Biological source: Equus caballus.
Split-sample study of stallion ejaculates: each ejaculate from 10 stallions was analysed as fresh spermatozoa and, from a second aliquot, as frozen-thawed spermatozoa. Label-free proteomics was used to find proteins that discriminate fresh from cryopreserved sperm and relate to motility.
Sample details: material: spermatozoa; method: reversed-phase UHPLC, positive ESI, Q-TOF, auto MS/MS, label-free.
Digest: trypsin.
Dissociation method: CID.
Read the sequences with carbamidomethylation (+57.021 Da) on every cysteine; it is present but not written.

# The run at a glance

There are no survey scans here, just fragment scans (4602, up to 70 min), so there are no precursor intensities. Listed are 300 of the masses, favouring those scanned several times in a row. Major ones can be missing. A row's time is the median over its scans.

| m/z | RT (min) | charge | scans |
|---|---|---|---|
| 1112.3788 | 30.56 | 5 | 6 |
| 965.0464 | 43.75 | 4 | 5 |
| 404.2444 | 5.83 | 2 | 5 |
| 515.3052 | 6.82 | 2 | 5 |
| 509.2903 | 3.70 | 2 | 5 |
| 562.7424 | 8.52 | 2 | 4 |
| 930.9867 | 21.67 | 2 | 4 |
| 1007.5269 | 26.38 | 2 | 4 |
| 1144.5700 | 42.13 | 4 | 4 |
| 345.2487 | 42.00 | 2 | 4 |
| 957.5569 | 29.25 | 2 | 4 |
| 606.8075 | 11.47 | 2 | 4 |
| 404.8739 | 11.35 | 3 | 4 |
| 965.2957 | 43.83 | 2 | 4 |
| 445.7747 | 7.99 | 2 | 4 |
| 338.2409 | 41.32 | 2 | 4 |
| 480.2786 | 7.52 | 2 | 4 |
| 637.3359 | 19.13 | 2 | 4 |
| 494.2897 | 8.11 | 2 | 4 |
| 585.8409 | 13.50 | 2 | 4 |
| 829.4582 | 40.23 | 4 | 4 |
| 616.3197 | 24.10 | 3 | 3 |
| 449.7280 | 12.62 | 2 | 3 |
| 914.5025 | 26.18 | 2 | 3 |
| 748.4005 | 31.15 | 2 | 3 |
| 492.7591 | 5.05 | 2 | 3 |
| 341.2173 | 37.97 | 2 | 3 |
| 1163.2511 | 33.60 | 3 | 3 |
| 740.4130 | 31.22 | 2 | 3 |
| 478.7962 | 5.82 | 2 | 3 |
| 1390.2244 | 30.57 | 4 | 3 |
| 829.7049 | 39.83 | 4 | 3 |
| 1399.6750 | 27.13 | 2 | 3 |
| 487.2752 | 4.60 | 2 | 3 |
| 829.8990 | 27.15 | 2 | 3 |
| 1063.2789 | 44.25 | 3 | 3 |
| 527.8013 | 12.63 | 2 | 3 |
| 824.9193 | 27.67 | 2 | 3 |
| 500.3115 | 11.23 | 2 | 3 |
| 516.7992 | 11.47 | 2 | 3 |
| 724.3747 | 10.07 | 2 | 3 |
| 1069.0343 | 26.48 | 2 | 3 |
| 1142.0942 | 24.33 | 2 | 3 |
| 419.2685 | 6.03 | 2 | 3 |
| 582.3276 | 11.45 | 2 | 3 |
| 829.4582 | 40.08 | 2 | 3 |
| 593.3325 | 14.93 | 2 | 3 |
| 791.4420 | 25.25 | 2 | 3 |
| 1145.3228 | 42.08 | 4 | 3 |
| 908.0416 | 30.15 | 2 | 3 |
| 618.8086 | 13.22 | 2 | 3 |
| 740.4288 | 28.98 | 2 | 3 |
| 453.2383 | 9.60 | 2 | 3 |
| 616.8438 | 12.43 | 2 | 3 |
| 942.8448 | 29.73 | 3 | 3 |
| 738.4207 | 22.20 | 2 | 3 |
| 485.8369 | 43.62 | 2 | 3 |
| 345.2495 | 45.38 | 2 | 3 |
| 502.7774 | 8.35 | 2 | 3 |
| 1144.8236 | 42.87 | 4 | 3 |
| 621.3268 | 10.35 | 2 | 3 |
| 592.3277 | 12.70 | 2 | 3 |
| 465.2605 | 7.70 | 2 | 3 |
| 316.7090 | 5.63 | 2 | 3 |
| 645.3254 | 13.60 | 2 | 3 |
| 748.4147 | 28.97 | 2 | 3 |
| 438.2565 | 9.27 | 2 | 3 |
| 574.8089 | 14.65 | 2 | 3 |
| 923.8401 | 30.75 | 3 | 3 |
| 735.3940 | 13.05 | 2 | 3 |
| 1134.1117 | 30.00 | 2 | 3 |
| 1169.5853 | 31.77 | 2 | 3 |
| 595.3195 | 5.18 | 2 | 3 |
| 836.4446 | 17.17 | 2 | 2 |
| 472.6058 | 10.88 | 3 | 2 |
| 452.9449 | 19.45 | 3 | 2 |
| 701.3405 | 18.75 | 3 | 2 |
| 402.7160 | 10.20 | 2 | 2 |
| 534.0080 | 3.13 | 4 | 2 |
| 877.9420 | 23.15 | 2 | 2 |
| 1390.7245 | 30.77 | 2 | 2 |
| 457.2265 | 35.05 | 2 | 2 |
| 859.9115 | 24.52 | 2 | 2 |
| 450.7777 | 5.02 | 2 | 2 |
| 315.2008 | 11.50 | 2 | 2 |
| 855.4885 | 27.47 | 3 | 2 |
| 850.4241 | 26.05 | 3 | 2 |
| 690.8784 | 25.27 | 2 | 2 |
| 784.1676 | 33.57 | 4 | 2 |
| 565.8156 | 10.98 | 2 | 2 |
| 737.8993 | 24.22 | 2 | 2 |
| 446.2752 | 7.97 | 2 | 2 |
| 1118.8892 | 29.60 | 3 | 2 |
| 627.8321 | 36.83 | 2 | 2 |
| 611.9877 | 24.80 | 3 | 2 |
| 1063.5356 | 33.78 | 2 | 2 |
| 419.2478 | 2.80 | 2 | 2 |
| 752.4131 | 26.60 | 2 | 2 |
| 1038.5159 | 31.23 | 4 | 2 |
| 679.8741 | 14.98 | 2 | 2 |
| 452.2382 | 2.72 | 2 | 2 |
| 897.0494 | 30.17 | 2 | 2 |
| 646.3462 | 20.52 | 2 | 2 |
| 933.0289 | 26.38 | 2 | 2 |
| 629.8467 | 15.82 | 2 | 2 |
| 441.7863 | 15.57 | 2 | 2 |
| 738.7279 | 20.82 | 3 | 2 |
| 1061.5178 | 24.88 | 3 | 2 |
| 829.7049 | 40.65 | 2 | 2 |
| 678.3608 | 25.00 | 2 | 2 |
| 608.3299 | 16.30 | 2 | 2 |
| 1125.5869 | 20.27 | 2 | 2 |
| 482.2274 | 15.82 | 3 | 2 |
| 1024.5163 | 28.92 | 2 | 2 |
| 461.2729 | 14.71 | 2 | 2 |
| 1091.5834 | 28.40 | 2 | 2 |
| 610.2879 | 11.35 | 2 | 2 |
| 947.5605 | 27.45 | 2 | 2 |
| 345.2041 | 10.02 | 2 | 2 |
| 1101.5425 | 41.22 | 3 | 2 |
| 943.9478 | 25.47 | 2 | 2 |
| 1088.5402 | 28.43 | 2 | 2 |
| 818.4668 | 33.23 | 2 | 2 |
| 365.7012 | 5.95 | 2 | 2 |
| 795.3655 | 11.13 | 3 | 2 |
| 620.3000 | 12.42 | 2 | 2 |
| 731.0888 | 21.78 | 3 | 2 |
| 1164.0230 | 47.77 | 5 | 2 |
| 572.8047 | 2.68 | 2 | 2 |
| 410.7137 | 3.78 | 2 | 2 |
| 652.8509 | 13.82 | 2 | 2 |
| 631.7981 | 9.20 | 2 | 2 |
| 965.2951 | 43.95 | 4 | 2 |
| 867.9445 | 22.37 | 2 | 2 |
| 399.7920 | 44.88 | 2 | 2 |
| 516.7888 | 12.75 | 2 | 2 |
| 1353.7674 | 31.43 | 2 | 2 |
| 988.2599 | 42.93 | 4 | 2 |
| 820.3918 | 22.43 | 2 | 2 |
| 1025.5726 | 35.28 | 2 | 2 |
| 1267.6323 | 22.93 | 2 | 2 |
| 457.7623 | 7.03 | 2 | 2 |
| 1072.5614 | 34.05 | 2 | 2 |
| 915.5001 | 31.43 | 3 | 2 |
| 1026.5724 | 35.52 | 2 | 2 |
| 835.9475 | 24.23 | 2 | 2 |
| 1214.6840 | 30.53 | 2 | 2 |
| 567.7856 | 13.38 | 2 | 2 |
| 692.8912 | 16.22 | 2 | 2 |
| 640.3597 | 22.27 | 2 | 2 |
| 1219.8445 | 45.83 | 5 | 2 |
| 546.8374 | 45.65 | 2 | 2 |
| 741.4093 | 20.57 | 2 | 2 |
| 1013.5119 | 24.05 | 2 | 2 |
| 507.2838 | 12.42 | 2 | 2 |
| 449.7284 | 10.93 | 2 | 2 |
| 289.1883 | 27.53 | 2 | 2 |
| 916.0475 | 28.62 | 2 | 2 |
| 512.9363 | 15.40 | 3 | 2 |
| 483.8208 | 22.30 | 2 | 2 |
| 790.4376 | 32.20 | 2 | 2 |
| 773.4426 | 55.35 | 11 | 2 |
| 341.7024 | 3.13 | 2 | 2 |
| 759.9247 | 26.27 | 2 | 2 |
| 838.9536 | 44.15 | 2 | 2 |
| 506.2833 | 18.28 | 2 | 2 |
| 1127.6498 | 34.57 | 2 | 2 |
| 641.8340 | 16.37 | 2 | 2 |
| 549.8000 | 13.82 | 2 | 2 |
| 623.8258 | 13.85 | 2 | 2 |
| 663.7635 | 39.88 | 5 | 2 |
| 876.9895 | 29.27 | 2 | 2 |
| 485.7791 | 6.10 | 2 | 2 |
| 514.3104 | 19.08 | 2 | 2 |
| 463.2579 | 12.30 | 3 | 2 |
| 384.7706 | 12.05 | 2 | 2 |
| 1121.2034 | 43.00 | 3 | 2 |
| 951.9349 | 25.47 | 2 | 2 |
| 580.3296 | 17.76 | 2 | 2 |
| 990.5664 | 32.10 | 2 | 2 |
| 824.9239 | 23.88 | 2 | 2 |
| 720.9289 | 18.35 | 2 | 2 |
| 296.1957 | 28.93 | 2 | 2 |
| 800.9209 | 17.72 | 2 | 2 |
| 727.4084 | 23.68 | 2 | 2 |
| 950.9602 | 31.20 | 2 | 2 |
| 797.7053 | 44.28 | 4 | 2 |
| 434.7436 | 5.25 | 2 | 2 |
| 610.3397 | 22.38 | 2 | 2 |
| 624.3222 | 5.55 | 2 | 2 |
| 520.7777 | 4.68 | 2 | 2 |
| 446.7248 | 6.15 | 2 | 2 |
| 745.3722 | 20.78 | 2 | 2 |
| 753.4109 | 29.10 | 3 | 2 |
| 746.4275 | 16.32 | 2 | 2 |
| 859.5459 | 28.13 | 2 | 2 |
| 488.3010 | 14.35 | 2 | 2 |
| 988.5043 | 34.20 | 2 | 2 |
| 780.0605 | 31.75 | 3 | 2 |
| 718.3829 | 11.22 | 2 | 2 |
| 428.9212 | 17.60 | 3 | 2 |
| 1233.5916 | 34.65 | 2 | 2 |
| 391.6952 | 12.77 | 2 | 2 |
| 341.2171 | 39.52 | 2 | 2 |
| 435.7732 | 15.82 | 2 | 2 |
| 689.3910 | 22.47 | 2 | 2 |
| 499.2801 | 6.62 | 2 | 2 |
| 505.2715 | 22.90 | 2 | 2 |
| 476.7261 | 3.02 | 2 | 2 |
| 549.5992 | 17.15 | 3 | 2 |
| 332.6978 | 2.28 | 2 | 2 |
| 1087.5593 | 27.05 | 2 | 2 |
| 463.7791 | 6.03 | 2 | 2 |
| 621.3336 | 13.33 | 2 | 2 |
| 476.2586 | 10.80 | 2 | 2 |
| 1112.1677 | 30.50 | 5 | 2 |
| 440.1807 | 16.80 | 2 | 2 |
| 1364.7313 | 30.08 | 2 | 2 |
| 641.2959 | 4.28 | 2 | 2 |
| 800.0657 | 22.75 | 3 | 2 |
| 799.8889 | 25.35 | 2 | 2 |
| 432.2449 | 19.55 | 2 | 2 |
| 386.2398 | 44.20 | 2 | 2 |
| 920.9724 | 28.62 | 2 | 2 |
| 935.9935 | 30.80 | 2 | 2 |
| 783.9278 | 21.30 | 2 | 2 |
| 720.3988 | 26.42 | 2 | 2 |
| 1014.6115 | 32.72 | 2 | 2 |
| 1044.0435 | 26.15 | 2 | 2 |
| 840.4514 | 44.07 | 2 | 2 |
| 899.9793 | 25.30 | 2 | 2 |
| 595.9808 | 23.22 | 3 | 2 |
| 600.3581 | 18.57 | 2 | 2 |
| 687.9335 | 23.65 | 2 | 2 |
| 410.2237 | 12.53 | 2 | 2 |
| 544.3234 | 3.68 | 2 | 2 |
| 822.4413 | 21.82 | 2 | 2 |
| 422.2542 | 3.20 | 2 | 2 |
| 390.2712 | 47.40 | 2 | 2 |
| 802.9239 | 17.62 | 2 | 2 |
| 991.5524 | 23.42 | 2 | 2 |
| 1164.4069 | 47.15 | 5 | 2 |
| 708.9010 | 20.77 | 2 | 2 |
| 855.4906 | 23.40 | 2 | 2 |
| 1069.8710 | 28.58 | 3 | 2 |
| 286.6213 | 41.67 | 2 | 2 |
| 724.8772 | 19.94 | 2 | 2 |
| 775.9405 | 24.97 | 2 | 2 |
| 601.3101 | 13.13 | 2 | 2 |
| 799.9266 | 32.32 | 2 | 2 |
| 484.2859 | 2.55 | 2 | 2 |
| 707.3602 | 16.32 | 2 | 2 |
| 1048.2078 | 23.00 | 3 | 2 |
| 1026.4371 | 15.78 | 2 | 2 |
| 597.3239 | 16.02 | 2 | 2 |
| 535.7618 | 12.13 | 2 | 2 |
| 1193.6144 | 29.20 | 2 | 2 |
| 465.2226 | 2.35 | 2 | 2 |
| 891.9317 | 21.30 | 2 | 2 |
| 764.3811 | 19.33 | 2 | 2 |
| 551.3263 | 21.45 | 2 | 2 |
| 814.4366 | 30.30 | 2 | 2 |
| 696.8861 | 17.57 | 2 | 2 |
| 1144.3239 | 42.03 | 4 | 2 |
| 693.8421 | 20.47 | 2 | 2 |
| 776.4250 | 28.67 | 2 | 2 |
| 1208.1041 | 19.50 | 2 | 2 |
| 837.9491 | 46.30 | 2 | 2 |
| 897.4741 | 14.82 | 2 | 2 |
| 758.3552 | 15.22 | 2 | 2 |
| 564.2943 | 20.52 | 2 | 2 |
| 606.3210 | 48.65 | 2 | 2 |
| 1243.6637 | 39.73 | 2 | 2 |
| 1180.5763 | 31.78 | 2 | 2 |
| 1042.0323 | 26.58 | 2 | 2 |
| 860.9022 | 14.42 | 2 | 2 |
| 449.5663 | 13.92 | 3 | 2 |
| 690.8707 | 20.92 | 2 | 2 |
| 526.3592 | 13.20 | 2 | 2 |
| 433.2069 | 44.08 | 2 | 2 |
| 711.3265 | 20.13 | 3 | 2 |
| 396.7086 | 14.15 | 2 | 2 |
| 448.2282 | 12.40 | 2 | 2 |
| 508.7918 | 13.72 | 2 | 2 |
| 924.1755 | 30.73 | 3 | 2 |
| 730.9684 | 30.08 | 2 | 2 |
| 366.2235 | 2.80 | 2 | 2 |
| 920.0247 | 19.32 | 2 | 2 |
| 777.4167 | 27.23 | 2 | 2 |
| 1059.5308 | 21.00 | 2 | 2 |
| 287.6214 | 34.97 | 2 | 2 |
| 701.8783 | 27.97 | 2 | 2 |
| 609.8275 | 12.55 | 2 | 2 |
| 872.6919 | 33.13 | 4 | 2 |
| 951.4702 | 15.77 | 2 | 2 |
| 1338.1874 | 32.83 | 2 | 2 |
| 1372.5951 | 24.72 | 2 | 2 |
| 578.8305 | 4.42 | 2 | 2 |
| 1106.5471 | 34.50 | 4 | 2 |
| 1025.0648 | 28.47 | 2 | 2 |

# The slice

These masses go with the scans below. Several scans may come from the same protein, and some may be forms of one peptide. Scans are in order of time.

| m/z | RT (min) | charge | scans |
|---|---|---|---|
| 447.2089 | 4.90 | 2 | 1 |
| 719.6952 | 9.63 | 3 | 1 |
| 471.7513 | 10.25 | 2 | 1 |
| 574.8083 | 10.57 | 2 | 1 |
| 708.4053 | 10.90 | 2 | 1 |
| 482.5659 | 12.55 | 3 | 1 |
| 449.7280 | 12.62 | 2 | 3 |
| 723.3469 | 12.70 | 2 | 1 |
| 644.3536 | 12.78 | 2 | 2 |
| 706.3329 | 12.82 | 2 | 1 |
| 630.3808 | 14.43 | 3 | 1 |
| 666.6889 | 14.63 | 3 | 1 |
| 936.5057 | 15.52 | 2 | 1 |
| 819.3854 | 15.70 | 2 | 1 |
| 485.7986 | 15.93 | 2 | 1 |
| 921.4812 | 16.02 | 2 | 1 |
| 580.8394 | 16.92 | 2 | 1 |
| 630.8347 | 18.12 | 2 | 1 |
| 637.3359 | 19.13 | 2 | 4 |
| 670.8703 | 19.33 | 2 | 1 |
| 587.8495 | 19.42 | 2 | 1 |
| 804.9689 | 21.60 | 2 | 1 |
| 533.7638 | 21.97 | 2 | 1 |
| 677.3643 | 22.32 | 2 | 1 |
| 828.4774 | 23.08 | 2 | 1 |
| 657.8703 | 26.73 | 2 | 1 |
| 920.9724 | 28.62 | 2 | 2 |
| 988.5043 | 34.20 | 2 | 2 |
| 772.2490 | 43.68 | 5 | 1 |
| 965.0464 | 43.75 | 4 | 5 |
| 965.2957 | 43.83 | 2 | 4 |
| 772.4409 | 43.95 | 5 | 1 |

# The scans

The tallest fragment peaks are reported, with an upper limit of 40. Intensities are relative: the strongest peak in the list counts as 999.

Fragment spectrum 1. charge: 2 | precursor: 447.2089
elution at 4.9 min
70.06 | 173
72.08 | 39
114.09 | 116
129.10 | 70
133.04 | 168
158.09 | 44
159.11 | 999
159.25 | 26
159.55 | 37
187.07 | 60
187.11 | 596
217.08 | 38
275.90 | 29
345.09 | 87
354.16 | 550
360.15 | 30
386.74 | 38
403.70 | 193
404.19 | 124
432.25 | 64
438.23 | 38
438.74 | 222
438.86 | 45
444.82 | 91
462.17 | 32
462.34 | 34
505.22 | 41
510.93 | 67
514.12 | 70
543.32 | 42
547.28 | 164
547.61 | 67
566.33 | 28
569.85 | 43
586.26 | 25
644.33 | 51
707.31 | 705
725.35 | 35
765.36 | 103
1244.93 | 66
Proposed sequence: SVCDSLGR
Reliability: highly likely
Close rivals: none in contention
Source protein: Acrosin-binding protein (ACRBP, A0A9L0R2I4)
Explained peaks:
72.08 imm V
133.04 imm C(cam)
158.09 y1-NH3
159.11 a2
187.11 b2
354.16 y6 2+
403.70 y7 2+
432.25 y4
462.17 b4
547.28 y5
707.31 y6

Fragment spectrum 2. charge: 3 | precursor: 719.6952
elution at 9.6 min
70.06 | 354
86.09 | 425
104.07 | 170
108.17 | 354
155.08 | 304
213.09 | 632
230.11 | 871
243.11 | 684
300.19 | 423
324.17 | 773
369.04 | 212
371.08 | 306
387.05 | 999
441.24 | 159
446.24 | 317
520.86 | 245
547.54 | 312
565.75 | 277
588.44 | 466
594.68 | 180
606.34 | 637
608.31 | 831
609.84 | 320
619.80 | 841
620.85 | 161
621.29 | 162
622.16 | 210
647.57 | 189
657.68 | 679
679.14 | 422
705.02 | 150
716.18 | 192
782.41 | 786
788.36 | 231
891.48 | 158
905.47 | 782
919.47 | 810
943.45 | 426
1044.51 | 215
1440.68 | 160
Proposed sequence: GPSSRPLSHPPTPNASQPSSR
Reliability: highly likely
Close rivals: none in contention
Source protein: Uncharacterized protein (A0A9L0RLM6)
Explained peaks:
70.06 imm P
86.09 imm L/I
155.08 b2
446.24 y4
619.80 y12 2+
782.41 b8
919.47 b9
943.45 y9
1044.51 y10

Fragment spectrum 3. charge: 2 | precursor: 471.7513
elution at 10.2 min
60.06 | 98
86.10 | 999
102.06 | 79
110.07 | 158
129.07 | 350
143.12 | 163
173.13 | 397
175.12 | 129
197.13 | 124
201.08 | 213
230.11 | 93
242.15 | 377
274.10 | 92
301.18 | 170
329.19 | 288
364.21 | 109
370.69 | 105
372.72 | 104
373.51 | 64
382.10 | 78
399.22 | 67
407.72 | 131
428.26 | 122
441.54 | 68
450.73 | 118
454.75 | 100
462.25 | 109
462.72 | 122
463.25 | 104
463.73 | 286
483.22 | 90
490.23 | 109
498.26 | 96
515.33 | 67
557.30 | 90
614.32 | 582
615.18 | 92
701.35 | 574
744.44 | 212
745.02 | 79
Proposed sequence: AGLSGEVGPR
Reliability: almost certain
Close rivals: none in contention
Source protein: Actin related protein T2 (ACTRT2, F7DVW3)
Explained peaks:
86.10 imm L/I
102.06 imm E
129.07 b2
175.12 y1
242.15 b3
329.19 y3
407.72 y8 2+
428.26 y4
463.25 p-NH3 2+
557.30 y5
614.32 b7
701.35 y7

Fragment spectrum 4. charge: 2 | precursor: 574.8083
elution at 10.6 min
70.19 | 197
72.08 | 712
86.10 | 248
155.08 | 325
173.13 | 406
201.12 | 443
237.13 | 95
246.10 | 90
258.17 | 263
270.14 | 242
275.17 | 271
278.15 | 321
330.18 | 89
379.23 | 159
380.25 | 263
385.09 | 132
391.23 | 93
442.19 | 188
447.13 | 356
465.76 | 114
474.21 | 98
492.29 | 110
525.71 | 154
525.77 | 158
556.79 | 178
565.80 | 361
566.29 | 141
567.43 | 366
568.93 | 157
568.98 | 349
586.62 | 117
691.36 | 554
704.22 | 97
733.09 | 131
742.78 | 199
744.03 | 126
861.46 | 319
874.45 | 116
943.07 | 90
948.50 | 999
Proposed sequence: VTSGLN[+0.9840]STIQK
Reliability: less likely
Close rivals: none in contention
Source protein: Serine/threonine-protein phosphatase (PPP1CC, A0A9L0SLC8), if the peptide is right
Explained peaks:
72.08 imm V
86.10 imm L/I
173.13 a2
201.12 b2
270.14 b3-H2O
275.17 y2
565.80 p-H2O 2+
566.29 p-NH3 2+
691.36 y6
861.46 y8
874.45 b9
948.50 y9

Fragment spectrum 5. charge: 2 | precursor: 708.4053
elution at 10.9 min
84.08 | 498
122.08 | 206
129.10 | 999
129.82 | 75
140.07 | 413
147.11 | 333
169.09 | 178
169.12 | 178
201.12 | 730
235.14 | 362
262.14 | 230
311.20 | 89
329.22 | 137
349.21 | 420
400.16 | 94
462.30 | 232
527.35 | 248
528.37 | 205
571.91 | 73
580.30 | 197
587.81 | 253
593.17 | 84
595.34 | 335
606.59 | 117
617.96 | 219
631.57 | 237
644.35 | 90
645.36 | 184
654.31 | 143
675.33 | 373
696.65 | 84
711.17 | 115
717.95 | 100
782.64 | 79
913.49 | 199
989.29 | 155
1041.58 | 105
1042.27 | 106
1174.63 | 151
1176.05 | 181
Proposed sequence: KLSVVEQEKIDK
Reliability: more likely than not
Close rivals: KISVVEQEKIDK (less likely)
Source protein: phosphopyruvate hydratase (ENO1, A0A3Q2IEM4)
Explained peaks (best match):
84.08 imm K-NH3
129.10 y1-H2O
147.11 y1
262.14 y2
311.20 b3-H2O
329.22 b3
527.35 b5
587.81 y10 2+
644.35 y11 2+
913.49 b8
1041.58 b9
1174.63 y10

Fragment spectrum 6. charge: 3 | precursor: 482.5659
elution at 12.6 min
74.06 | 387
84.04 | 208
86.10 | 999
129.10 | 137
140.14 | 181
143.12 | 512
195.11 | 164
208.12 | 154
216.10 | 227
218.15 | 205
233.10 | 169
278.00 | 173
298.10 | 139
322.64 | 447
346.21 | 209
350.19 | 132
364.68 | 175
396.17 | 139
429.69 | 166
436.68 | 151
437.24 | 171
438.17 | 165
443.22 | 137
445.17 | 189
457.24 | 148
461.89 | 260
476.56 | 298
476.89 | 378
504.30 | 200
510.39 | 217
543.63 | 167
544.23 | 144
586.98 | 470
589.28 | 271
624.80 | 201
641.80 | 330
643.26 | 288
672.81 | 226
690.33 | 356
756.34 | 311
Proposed sequence: TPHCFLTDQGAAK
Reliability: almost certain
Close rivals: none in contention
Source protein: Isoaspartyl peptidase/L-asparaginase (ASRGL1, F6R089)
Explained peaks:
74.06 y1 2+
84.04 imm Q-NH3
86.10 imm L/I
129.10 y1-H2O
457.24 y5-NH3
476.56 p-H2O 3+
476.89 p-H2O 3+ 13C
589.28 y6
643.26 b5
672.81 y12 2+
690.33 y7
756.34 b6

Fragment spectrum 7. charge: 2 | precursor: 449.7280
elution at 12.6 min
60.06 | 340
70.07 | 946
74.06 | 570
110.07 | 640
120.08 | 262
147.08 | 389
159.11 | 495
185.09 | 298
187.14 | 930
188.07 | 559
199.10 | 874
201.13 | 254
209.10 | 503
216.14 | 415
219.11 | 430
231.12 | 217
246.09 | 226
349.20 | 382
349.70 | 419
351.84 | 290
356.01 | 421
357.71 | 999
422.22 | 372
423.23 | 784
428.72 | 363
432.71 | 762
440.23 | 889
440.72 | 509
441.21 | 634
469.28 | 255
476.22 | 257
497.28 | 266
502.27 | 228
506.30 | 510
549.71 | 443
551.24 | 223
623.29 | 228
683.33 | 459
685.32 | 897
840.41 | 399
Proposed sequence: GRFDFTR
Reliability: highly likely
Close rivals: none in contention
Source protein: Kazal-like domain-containing protein (LOC102149479, A0A9L0S0X5)
Explained peaks:
74.06 imm T
120.08 imm F
423.23 y3
440.72 p-H2O 2+
441.21 p-NH3 2+
476.22 b4
623.29 b5
685.32 y5

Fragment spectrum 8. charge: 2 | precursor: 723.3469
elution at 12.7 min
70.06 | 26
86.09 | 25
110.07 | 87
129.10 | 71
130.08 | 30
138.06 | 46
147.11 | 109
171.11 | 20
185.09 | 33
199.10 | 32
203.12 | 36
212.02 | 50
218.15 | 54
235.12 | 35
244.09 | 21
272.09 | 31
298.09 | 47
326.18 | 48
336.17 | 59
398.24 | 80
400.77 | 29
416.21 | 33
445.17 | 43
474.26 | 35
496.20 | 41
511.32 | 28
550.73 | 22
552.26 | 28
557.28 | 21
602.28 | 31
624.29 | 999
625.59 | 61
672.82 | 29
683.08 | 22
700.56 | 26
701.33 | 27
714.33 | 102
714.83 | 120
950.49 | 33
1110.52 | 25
Proposed sequence: TPHCFLTDQGAAK
Reliability: almost certain
Close rivals: none in contention
Source protein: Isoaspartyl peptidase/L-asparaginase (ASRGL1, F6R089)
Explained peaks:
70.06 imm P
86.09 imm L/I
110.07 imm H
129.10 y1-H2O
130.08 y1-NH3
147.11 y1
171.11 a2
199.10 b2
218.15 y2
474.26 y5
496.20 b4
624.29 y11 2+
672.82 y12 2+
714.33 p-H2O 2+
714.83 p-NH3 2+
950.49 y9
1110.52 y10

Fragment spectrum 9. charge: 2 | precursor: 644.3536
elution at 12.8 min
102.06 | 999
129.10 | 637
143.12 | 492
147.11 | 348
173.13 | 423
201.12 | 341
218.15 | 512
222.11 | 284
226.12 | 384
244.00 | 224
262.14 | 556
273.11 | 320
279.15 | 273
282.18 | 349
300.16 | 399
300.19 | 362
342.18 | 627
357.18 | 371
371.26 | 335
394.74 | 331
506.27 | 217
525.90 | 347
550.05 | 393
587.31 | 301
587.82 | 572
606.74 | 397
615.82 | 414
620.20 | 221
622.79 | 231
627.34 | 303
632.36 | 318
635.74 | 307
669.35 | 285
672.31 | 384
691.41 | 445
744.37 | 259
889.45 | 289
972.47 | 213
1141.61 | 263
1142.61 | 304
Proposed sequence: LSVVEQEKIDK
Reliability: more likely than not
Close rivals: ISVVEQEKIDK (less likely)
Source protein: phosphopyruvate hydratase (ENO1, A0A3Q2IEM4)
Explained peaks (best match):
102.06 imm E
129.10 y1-H2O
147.11 y1
173.13 a2
201.12 b2
262.14 y2
282.18 b3-H2O
300.19 b3
357.18 internal VEQ
587.82 y10 2+
632.36 y5
889.45 y7
1141.61 b10
1142.61 b10 13C

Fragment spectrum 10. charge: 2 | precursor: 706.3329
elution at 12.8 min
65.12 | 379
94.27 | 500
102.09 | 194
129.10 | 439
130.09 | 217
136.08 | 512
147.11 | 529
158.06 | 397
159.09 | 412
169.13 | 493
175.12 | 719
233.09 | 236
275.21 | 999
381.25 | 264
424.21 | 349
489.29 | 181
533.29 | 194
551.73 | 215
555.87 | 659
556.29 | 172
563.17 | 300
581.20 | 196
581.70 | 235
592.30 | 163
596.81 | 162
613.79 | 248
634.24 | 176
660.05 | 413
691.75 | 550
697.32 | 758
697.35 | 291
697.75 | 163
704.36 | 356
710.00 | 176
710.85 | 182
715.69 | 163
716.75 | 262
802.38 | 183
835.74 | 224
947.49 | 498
Proposed sequence: WDYDKNEWKK
Reliability: highly likely
Close rivals: none in contention
Source protein: Cytochrome c oxidase subunit 4 isoform 1, mitochondrial (COX4I1, F6ZKC8)
Explained peaks:
129.10 y1-H2O
130.09 y1-NH3
136.08 imm Y
147.11 y1
159.09 imm W
275.21 y2
697.32 p-H2O 2+
704.36 y5
947.49 y7

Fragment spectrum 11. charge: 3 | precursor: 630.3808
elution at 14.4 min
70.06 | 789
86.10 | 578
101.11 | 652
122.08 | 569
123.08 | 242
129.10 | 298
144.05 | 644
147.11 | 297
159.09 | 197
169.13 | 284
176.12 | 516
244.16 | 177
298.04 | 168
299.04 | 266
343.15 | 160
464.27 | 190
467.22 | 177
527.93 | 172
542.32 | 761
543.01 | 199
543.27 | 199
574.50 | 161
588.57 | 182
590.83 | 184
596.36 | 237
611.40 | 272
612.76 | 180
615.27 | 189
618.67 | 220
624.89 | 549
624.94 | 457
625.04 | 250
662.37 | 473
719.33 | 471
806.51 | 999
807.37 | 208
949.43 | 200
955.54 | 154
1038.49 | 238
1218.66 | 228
Proposed sequence: KLRNESNLKPVPIVGPK
Reliability: highly likely
Close rivals: none in contention
Source protein: Saccharopine dehydrogenase-like oxidoreductase (SCCPDH, F6VHF2)
Explained peaks:
70.06 imm P
86.10 imm L/I
101.11 a1
147.11 y1
244.16 y2
542.32 b9 2+
590.83 b10 2+
624.89 y12 2+
806.51 y8
955.54 b8

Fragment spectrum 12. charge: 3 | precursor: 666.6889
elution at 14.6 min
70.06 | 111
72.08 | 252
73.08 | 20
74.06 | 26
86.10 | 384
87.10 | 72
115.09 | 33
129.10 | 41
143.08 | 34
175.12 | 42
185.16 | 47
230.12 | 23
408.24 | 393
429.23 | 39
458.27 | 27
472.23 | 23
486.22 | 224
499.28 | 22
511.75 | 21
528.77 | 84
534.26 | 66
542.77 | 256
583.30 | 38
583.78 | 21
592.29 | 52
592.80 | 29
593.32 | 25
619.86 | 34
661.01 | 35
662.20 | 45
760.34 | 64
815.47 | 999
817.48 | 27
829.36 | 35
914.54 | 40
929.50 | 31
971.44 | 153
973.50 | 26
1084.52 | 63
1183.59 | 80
Proposed sequence: AASGTKEDPNLVPSITNKR
Reliability: highly likely
Close rivals: none in contention
Source protein: Cytochrome c oxidase subunit 5B, mitochondrial (ANKRD23, A0A3Q2HIK9)
Explained peaks:
70.06 imm P
72.08 imm V
73.08 imm V 13C
74.06 imm T
86.10 imm L/I
87.10 imm L/I 13C
115.09 a2
143.08 b2
175.12 y1
230.12 b3
408.24 y7 2+
486.22 b10 2+
534.26 b11-NH3 2+
542.77 b11 2+
583.30 b12-H2O 2+
583.78 b12-NH3 2+
592.29 b12 2+
619.86 y11 2+
661.01 p-NH3 3+
760.34 b8
815.47 y7
914.54 y8
971.44 b10
1084.52 b11
1183.59 b12

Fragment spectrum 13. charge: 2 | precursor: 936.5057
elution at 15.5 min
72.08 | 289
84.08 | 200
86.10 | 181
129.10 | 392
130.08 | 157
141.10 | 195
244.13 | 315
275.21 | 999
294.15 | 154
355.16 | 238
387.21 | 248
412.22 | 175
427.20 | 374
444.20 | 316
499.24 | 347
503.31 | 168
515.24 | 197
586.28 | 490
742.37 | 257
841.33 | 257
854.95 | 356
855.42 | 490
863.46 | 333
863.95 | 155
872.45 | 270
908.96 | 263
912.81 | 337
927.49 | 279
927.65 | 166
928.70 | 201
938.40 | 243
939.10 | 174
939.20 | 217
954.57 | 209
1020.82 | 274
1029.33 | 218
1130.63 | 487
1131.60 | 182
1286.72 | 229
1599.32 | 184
Proposed sequence: KDAEAAGVGTPLSTAIDKK
Reliability: almost certain
Close rivals: none in contention
Source protein: Cylicin N-terminal domain-containing protein (LOC100062681, A0A3Q2IFN4)
Explained peaks:
72.08 imm V
84.08 imm K-NH3
86.10 imm L/I
129.10 y1-H2O
130.08 y1-NH3
244.13 b2
275.21 y2
444.20 b4
499.24 b11 2+
503.31 y4
515.24 b5
586.28 b6
742.37 b8
863.95 y18-NH3 2+
872.45 y18 2+
927.49 p-H2O 2+
1130.63 y11
1286.72 y13

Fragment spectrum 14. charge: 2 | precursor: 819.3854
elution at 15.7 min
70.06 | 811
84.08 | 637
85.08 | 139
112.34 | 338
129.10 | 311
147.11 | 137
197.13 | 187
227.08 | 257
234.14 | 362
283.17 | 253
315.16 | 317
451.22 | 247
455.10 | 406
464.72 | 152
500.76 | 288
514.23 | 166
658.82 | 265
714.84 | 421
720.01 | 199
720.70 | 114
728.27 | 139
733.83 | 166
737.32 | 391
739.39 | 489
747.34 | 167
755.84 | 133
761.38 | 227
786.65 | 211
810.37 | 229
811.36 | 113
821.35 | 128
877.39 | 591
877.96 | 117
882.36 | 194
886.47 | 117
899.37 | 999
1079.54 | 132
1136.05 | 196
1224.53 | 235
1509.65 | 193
Proposed sequence: KGEVPIDPPTGMCSK, carrying a sodium ion in place of a proton (+21.982 Da) at an undetermined site
Reliability: about even
Close rivals: none in contention
Source protein: Beta-defensin (DEFB126, F7BFE6), if the peptide is right
Explained peaks:
70.06 imm P
84.08 imm K-NH3
129.10 y1-H2O
147.11 y1
234.14 y2
315.16 b3
737.32 b14-H2O 2+
761.38 b7
810.37 p-H2O 2+
877.39 y8
1224.53 y11
1509.65 y14

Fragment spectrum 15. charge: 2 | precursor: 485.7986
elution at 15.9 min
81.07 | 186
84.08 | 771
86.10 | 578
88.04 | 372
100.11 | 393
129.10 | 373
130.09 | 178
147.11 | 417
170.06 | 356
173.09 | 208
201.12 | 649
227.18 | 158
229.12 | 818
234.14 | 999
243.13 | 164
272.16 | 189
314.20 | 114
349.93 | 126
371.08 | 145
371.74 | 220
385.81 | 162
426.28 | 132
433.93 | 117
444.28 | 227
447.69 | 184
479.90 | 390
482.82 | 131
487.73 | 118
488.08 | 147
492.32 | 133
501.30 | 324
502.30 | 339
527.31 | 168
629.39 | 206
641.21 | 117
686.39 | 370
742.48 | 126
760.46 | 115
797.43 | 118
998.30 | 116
Proposed sequence: DLIKGPLSK
Reliability: almost certain
Close rivals: none in contention
Source protein: Coiled-coil domain containing 105 (CCDC105, A0A3Q2HKU9)
Explained peaks:
84.08 imm K-NH3
86.10 imm L/I
88.04 a1
129.10 y1-H2O
130.09 y1-NH3
147.11 y1
201.12 a2
229.12 b2
234.14 y2
314.20 a3
371.74 y7 2+
426.28 y4-H2O
444.28 y4
501.30 y5
527.31 b5
629.39 y6
742.48 y7

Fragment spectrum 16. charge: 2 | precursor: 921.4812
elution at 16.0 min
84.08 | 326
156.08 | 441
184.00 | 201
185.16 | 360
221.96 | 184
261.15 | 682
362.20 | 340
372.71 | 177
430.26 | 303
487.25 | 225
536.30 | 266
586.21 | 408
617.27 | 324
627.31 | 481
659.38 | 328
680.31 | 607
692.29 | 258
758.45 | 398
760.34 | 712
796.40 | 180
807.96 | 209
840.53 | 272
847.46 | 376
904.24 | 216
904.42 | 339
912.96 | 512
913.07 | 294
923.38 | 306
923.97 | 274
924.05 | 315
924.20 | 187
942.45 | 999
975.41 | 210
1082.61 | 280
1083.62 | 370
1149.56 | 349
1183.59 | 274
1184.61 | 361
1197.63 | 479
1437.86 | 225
Compared with scan 12, this peptide measures about 156.10 Da lighter. Recurring here: that scan's b8 and b12. Moved by the same mass: that scan's y7 to 659.38 (y6 here), y8 to 758.45 (y7 here).
Proposed sequence: AASGTKEDPNLVPSITNK
Reliability: highly likely
Close rivals: none in contention
Source protein: Cytochrome c oxidase subunit 5B, mitochondrial (ANKRD23, A0A3Q2HIK9)
Explained peaks:
84.08 imm K-NH3
261.15 y2
362.20 y3
627.31 b7-H2O
659.38 y6
758.45 y7
760.34 b8
912.96 p-NH3 2+
1082.61 y10
1083.62 y10 13C
1183.59 b12
1184.61 b12 13C
1197.63 y11

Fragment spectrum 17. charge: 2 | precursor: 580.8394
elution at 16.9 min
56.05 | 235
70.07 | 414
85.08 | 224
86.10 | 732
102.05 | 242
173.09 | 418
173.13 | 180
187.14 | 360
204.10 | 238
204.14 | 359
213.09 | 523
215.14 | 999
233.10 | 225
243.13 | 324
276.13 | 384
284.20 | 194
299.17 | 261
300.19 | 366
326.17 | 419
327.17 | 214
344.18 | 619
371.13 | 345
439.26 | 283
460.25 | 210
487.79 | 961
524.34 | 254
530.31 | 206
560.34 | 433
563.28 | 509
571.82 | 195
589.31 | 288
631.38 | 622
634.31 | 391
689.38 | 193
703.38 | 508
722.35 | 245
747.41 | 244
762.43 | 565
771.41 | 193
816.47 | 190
Proposed sequence: SVLVMAGSLKR
Reliability: almost certain
Close rivals: none in contention
Source protein: Dynein axonemal heavy chain 6 (DNAH6, A0A9L0R6W5)
Explained peaks:
86.10 imm L/I
300.19 b3
487.79 y9 2+
560.34 y5
631.38 y6
762.43 y7

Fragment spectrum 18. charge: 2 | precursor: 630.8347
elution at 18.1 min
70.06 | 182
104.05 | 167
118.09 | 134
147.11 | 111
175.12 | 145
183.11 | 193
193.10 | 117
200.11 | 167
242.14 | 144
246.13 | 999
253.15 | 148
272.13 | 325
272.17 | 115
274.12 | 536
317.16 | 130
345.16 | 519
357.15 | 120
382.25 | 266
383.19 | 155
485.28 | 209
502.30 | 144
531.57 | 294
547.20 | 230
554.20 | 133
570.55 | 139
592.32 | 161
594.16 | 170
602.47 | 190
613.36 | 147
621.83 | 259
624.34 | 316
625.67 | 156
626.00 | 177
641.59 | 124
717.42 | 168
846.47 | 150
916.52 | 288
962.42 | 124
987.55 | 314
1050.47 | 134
Proposed sequence: CLAAETIANVAK
Reliability: highly likely
Close rivals: none in contention
Source protein: Outer dynein arm-docking complex subunit 2 (ODAD2, F6UYH7)
Explained peaks:
147.11 y1
246.13 a2
272.13 internal AAE
274.12 b2
317.16 a3
345.16 b3
485.28 y5-NH3
502.30 y5
621.83 p-H2O 2+
916.52 y9
987.55 y10

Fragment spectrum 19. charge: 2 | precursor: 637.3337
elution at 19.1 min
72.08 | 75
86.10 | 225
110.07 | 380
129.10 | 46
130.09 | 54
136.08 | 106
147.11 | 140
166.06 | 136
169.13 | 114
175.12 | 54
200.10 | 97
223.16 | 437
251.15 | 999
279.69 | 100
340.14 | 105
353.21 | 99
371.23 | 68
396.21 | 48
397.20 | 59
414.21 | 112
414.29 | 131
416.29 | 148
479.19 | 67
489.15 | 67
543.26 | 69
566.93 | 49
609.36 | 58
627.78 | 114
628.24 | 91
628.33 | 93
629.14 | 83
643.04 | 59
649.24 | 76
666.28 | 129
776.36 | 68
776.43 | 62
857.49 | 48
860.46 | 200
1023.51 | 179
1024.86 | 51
Proposed sequence: HLYEWELGVK
Reliability: almost certain
Close rivals: none in contention
Source protein: Actin related protein T2 (ACTRT2, F7DVW3)
Explained peaks:
72.08 imm V
86.10 imm L/I
110.07 imm H
129.10 y1-H2O
130.09 y1-NH3
136.08 imm Y
147.11 y1
223.16 a2
251.15 b2
396.21 b3-H2O
414.21 b3
416.29 y4
479.19 internal YEW
543.26 b4
628.33 p-H2O 2+
860.46 y7
1023.51 y8

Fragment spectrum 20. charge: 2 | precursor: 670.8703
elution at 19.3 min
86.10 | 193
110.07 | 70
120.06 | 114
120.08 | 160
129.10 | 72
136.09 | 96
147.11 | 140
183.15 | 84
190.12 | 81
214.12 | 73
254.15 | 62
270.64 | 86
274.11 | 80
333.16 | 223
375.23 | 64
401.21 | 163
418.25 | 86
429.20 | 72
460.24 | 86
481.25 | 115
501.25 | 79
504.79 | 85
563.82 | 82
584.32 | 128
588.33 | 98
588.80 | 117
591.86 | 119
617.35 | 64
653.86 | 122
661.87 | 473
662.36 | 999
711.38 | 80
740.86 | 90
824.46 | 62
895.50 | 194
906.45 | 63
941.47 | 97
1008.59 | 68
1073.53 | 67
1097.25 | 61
Proposed sequence: QGFLALQHAIDK
Reliability: almost certain
Close rivals: none in contention
Source protein: ATP binding cassette subfamily A member 14 (ABCA14, F6UX18)
Explained peaks:
86.10 imm L/I
110.07 imm H
120.08 imm F
147.11 y1
333.16 b3
375.23 y3
504.79 y9 2+
588.80 b11-H2O 2+
661.87 p-H2O 2+
662.36 p-NH3 2+
711.38 y6
824.46 y7
895.50 y8
1008.59 y9

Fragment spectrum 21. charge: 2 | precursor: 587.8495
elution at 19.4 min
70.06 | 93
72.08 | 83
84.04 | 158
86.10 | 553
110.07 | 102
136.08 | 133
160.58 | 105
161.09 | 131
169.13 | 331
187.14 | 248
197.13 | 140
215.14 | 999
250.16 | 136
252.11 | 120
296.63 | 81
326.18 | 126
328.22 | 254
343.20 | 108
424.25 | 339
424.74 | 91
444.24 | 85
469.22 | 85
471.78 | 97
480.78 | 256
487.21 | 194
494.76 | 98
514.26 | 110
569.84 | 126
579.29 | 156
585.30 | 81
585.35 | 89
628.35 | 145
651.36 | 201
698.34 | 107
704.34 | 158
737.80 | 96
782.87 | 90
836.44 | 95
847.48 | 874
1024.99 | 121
Proposed sequence: TLLPVPEHLR
Reliability: highly likely
Close rivals: none in contention
Source protein: Dynein axonemal heavy chain 17 (DNAH17, A0A9L0RG33)
Explained peaks:
70.06 imm P
72.08 imm V
84.04 imm E-H2O
86.10 imm L/I
110.07 imm H
187.14 a2
197.13 b2-H2O
215.14 b2
326.18 y5 2+
328.22 b3
471.78 y8-H2O 2+
480.78 y8 2+
651.36 y5
847.48 y7

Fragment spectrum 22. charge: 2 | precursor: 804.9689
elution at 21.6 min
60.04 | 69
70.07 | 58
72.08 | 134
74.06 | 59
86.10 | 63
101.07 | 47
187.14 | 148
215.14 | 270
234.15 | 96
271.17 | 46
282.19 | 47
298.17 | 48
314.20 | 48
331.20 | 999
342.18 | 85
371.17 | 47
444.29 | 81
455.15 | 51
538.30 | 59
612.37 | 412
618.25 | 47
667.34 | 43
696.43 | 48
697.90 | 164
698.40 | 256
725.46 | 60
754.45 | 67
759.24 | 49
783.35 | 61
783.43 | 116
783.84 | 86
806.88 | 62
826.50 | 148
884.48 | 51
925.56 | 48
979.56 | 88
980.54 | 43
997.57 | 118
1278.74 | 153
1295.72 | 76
Proposed sequence: TLVGGQQVTLPAIPSK
Reliability: almost certain
Close rivals: none in contention
Source protein: Zonadhesin (ZAN, A0A9L0S0J2)
Explained peaks:
60.04 imm S
70.07 imm P
72.08 imm V
74.06 a1
86.10 imm L/I
101.07 imm Q
187.14 a2
215.14 b2
234.15 y2
298.17 internal IPS
314.20 b3
331.20 y3
342.18 internal VGGQ
371.17 internal GGQQ
444.29 y4
538.30 b6-H2O
612.37 y6
667.34 b7-NH3
697.90 y14 2+
698.40 y14 2+ 13C
725.46 y7
754.45 y15 2+
783.43 b8
826.50 y8
884.48 b9
925.56 y9
979.56 b10-H2O
980.54 b10-NH3
997.57 b10
1278.74 b13
1295.72 y13

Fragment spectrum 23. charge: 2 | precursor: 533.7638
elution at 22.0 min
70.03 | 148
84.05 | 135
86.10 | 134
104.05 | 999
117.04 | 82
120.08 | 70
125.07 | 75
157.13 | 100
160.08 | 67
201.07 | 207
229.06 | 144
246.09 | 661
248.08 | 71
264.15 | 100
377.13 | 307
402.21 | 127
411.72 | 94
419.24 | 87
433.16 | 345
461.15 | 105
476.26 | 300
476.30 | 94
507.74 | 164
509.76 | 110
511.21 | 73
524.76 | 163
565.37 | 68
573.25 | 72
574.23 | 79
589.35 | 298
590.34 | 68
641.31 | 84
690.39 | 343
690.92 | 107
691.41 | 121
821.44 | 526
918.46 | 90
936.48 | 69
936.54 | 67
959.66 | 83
Proposed sequence: MNMTLGLMR
Reliability: almost certain
Close rivals: none in contention
Source protein: Coiled-coil domain containing 105 (CCDC105, A0A3Q2HKU9)
Explained peaks:
86.10 imm L/I
104.05 imm M
229.06 b2-NH3
246.09 b2
377.13 b3
402.21 y3-NH3
419.24 y3
461.15 b4-NH3
476.26 y4
524.76 p-H2O 2+
573.25 b5-H2O
574.23 b5-NH3
589.35 y5
690.39 y6
821.44 y7
918.46 y8-NH3

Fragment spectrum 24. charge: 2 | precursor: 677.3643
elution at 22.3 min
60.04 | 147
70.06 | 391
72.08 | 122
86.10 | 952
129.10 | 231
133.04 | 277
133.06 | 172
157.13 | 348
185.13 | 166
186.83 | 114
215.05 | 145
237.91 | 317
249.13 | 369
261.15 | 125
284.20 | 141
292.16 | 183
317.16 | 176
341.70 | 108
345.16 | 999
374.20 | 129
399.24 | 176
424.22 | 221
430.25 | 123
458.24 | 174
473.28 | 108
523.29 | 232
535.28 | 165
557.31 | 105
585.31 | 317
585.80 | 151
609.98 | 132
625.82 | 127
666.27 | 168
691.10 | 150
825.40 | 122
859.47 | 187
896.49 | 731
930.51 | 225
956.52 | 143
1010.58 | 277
Proposed sequence: IACLPYIVYKN
Reliability: almost certain
Close rivals: none in contention
Source protein: Insulin like 6 (INSL6, A0A9L0TE83)
Explained peaks:
70.06 imm P
72.08 imm V
86.10 imm L/I
133.04 imm C(cam)
133.06 y1
157.13 a2
185.13 b2
261.15 y2
292.16 internal YK
317.16 a3
345.16 b3
424.22 y3
430.25 a4
458.24 b4
473.28 internal PYIV
523.29 y4
896.49 y7
930.51 b8

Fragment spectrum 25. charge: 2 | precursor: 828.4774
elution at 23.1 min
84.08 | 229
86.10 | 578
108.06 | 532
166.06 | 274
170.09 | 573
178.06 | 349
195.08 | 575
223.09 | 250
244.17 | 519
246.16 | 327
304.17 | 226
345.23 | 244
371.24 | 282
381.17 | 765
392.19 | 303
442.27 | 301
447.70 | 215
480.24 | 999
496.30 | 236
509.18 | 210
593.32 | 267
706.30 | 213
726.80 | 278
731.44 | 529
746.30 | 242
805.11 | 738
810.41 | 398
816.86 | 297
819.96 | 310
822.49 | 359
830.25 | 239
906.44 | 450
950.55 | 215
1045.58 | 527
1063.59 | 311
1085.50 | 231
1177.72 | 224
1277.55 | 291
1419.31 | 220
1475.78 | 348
Proposed sequence: GHWVILQNIHLVAR
Reliability: almost certain
Close rivals: none in contention
Source protein: Dynein axonemal heavy chain 17 (DNAH17, A0A9L0RG33)
Explained peaks:
86.10 imm L/I
195.08 b2
246.16 y2
345.23 y3
381.17 b3
480.24 b4
593.32 b5
731.44 y12 2+
819.96 p-NH3 2+
822.49 y7
950.55 y8

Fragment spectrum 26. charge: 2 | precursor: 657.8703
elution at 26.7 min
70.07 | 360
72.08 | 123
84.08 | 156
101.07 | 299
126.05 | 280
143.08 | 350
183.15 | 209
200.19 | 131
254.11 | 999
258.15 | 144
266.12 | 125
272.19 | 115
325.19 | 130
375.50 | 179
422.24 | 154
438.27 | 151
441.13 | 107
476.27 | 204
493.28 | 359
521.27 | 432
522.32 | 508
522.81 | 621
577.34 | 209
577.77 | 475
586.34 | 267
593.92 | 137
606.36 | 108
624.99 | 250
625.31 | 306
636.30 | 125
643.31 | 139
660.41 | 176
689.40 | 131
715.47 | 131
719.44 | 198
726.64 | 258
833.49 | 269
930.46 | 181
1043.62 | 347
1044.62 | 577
Proposed sequence: [+42.0106]-TQPLNLLAFQK
Reliability: almost certain
Close rivals: none in contention
Source protein: Pyruvate kinase (PKM, A0A3Q2I196)
Explained peaks:
70.07 imm P
84.08 imm K-NH3
254.11 b2-H2O
258.15 y2-NH3
325.19 internal PLN
422.24 y3
438.27 internal PLNL
493.28 y4
522.32 y9 2+
522.81 y9 2+ 13C
586.34 y10 2+
606.36 y5
719.44 y6
833.49 y7
1043.62 y9

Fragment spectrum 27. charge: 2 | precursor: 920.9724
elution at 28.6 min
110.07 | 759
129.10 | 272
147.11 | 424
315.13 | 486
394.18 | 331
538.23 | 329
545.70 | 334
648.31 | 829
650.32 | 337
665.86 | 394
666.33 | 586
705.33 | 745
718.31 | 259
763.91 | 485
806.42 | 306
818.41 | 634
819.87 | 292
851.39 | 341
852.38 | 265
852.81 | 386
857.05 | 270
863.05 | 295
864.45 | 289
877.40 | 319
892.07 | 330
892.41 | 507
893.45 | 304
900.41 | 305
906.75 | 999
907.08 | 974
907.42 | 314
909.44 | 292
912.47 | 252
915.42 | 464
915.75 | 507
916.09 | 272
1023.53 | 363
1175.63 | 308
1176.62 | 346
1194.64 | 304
Proposed sequence: [+42.0106]-ASNPVHGLPFLPGMSFK
Reliability: almost certain
Close rivals: none in contention
Source protein: EF-hand domain-containing protein 1 (EFHC1, A0A9L0R456)
Explained peaks:
110.07 imm H
129.10 y1-H2O
147.11 y1
315.13 b3
394.18 b4-H2O
648.31 b6
665.86 y12 2+
666.33 y6
705.33 b7
763.91 y14 2+
818.41 b8
864.45 y16 2+
912.47 p-NH3 2+
1023.53 y9
1175.63 b11
1176.62 y11-NH3

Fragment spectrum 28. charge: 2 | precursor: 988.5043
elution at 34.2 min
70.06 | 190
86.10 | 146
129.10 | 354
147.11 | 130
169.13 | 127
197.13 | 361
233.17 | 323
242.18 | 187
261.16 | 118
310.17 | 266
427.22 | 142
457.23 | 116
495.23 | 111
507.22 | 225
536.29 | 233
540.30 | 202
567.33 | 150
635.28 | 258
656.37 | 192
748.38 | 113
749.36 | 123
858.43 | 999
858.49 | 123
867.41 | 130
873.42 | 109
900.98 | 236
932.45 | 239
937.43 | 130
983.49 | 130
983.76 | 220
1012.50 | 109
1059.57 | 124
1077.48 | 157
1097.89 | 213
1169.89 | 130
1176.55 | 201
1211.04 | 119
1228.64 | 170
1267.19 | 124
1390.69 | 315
Proposed sequence: IFPVETLVEEAIQCAEK
Reliability: almost certain
Close rivals: none in contention
Source protein: Enoyl-CoA hydratase, mitochondrial (ECHS1, A0A9L0TSX4)
Explained peaks:
70.06 imm P
86.10 imm L/I
129.10 y1-H2O
147.11 y1
169.13 internal PV-CO
197.13 internal PV
233.17 a2
261.16 b2
427.22 internal PVET
507.22 y4
540.30 internal PVETL
635.28 y5
858.43 y15 2+
1077.48 y9
1176.55 y10
1228.64 b11
1390.69 y12

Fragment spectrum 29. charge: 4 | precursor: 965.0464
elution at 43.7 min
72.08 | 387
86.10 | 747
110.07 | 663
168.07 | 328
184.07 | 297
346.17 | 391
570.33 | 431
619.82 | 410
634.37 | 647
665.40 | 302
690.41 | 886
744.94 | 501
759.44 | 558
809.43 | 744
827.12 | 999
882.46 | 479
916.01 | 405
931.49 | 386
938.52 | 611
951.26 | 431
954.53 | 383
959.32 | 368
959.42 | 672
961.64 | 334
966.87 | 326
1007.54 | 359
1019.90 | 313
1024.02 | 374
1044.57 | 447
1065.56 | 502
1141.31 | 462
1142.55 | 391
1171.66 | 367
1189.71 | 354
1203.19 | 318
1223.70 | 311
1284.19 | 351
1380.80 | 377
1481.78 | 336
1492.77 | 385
Proposed sequence: TPISDRTLLLGVLHVLDALLVHIEGHLQSLATQQR
Reliability: about even
Close rivals: none in contention
Source protein: Transmembrane protein 89 (A0A9L0SYS4), if the peptide is right
Explained peaks:
72.08 imm V
86.10 imm L/I
110.07 imm H
619.82 y11 2+
690.41 b13 2+
809.43 y14 2+
931.49 y8
938.52 b26 3+
1007.54 y18 2+
1044.57 y9

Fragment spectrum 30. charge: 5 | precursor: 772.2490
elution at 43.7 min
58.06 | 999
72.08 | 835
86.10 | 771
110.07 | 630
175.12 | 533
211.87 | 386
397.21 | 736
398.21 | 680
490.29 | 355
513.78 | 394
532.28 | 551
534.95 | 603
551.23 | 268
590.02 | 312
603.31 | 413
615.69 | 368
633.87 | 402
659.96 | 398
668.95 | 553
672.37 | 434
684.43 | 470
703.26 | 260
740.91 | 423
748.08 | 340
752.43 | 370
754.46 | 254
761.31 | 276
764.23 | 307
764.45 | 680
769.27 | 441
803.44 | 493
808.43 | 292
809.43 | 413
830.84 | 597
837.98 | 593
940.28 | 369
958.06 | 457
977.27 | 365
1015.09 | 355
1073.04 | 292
Proposed sequence: TPISDRTLLLGVLHVLDALLVHIEGHLQSLATQQR
Reliability: highly likely
Close rivals: none in contention
Source protein: Transmembrane protein 89 (A0A9L0SYS4)
Explained peaks:
72.08 imm V
86.10 imm L/I
110.07 imm H
175.12 y1
513.78 y9-H2O 2+
532.28 y4
603.31 y5
633.87 b12 2+
740.91 y13 2+
748.08 y20 3+
803.44 y7
809.43 y14 2+
830.84 b23 3+
958.06 b18 2+

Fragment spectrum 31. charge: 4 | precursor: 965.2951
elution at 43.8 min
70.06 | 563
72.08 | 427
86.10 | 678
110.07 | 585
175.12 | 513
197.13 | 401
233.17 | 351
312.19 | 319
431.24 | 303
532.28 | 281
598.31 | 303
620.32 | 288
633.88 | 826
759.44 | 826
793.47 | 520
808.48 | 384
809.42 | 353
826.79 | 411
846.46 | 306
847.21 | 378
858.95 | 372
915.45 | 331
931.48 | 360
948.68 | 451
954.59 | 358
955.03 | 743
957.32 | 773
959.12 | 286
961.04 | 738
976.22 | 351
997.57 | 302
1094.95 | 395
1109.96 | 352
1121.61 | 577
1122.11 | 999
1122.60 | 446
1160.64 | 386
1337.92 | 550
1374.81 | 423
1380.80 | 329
Proposed sequence: TPISDRTLLLGVLHVLDALLVHIEGHLQSLATQQR via the M+1 peak
Reliability: more likely than not
Close rivals: none in contention
Source protein: Transmembrane protein 89 (A0A9L0SYS4), if the peptide is right
Explained peaks:
70.06 imm P
72.08 imm V
86.10 imm L/I
110.07 imm H
175.12 y1
312.19 b3
431.24 y3
532.28 y4
633.88 b12 2+
808.48 b15 2+
809.42 y14 2+
826.79 y22 3+
858.95 y15 2+
931.48 y8
976.22 b27 3+
997.57 b9
1121.61 y20 2+
1122.11 y20 2+ 13C

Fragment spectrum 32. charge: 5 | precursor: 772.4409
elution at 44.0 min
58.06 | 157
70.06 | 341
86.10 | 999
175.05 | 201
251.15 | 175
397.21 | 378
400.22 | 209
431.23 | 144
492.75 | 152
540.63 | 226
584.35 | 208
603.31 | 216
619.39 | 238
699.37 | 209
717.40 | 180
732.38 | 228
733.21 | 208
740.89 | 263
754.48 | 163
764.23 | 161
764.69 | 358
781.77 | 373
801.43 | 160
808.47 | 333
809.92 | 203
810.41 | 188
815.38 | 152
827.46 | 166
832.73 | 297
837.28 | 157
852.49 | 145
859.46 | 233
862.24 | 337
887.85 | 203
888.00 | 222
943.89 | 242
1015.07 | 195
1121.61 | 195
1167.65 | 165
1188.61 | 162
Proposed sequence: TPISDRTLLLGVLHVLDALLVHIEGHLQSLATQQR via the M+1 peak
Reliability: less likely
Close rivals: none in contention
Source protein: Transmembrane protein 89 (A0A9L0SYS4), if the peptide is right
Explained peaks:
70.06 imm P
86.10 imm L/I
431.23 y3
603.31 y5
699.37 y6-NH3
732.38 y13-NH3 2+
740.89 y13 2+
808.47 b15 2+
1121.61 y20 2+
1167.65 b11

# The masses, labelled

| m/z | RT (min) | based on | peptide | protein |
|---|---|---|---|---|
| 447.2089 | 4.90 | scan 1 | SVCDSLGR | ACRBP |
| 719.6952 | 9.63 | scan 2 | GPSSRPLSHPPTPNASQPSSR | Uncharacterized protein (A0A9L0RLM6) |
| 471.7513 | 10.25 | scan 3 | AGLSGEVGPR | ACTRT2 |
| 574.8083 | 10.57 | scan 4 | VTSGLN[+0.9840]STIQK (only a guess) | PPP1CC, if the peptide is right |
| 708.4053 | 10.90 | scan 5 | KLSVVEQEKIDK (I or L uncertain) | ENO1 |
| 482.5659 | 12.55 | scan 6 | TPHCFLTDQGAAK | ASRGL1 |
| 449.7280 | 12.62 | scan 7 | GRFDFTR | Kazal-like domain-containing protein (A0A9L0S0X5) |
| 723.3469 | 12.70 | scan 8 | TPHCFLTDQGAAK | ASRGL1 |
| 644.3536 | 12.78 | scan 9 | LSVVEQEKIDK (I or L uncertain) | ENO1 |
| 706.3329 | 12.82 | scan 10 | WDYDKNEWKK | COX4I1 |
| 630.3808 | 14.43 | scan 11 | KLRNESNLKPVPIVGPK | SCCPDH |
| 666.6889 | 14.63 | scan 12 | AASGTKEDPNLVPSITNKR | ANKRD23 |
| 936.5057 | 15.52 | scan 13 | KDAEAAGVGTPLSTAIDKK | Cylicin N-terminal domain-containing protein (A0A3Q2IFN4) |
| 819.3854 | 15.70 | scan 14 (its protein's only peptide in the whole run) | KGEVPIDPPTGMCSK with a sodium ion in place of a proton (+21.982 Da); the site is not settled (only a guess) | DEFB126, if the peptide is right (rests on one peptide) |
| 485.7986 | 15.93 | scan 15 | DLIKGPLSK | CCDC105 |
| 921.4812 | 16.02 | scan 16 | AASGTKEDPNLVPSITNK | ANKRD23 |
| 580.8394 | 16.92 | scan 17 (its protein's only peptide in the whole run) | SVLVMAGSLKR | DNAH6 (rests on one peptide) |
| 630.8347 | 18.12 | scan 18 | CLAAETIANVAK | ODAD2 |
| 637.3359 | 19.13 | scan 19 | HLYEWELGVK | ACTRT2 |
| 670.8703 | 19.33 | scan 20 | QGFLALQHAIDK | ABCA14 |
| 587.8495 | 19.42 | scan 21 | TLLPVPEHLR | DNAH17 |
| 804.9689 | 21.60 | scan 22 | TLVGGQQVTLPAIPSK | ZAN |
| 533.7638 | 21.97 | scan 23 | MNMTLGLMR | CCDC105 |
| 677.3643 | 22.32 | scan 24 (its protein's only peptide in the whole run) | IACLPYIVYKN | INSL6 (rests on one peptide) |
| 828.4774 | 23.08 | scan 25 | GHWVILQNIHLVAR | DNAH17 |
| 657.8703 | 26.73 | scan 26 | [+42.0106]-TQPLNLLAFQK | PKM |
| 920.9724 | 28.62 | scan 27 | [+42.0106]-ASNPVHGLPFLPGMSFK | EFHC1 |
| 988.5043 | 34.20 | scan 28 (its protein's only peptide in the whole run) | IFPVETLVEEAIQCAEK | ECHS1 (rests on one peptide) |
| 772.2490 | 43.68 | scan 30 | TPISDRTLLLGVLHVLDALLVHIEGHLQSLATQQR | Transmembrane protein 89 (A0A9L0SYS4) |
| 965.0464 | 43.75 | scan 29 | TPISDRTLLLGVLHVLDALLVHIEGHLQSLATQQR (uncertain) | Transmembrane protein 89 (A0A9L0SYS4), if the peptide is right |
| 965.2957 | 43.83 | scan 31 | TPISDRTLLLGVLHVLDALLVHIEGHLQSLATQQR via the M+1 peak (uncertain) | Transmembrane protein 89 (A0A9L0SYS4), if the peptide is right |
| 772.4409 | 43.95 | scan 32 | TPISDRTLLLGVLHVLDALLVHIEGHLQSLATQQR via the M+1 peak (only a guess) | Transmembrane protein 89 (A0A9L0SYS4), if the peptide is right |

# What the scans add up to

- Scans 3 and 19: 2 peptides of Actin related protein T2 (ACTRT2, F7DVW3). These scans cover residues 23-32 and 92-101 of its 377 residues.
- Scans 5 and 9: 2 peptides of phosphopyruvate hydratase (ENO1, A0A3Q2IEM4). These scans cover residues 204-215 of its 557 residues.
- Scans 12 and 16: 2 peptides of Cytochrome c oxidase subunit 5B, mitochondrial (ANKRD23, A0A3Q2HIK9). These scans cover residues 66-84 of its 126 residues.
- Scans 15 and 23: 2 peptides of Coiled-coil domain containing 105 (CCDC105, A0A3Q2HKU9). These scans cover residues 400-408 and 426-434 of its 549 residues.
- Scans 21 and 25: 2 peptides of Dynein axonemal heavy chain 17 (DNAH17, A0A9L0RG33). These scans cover residues 160-169 and 3919-3932 of its 4452 residues.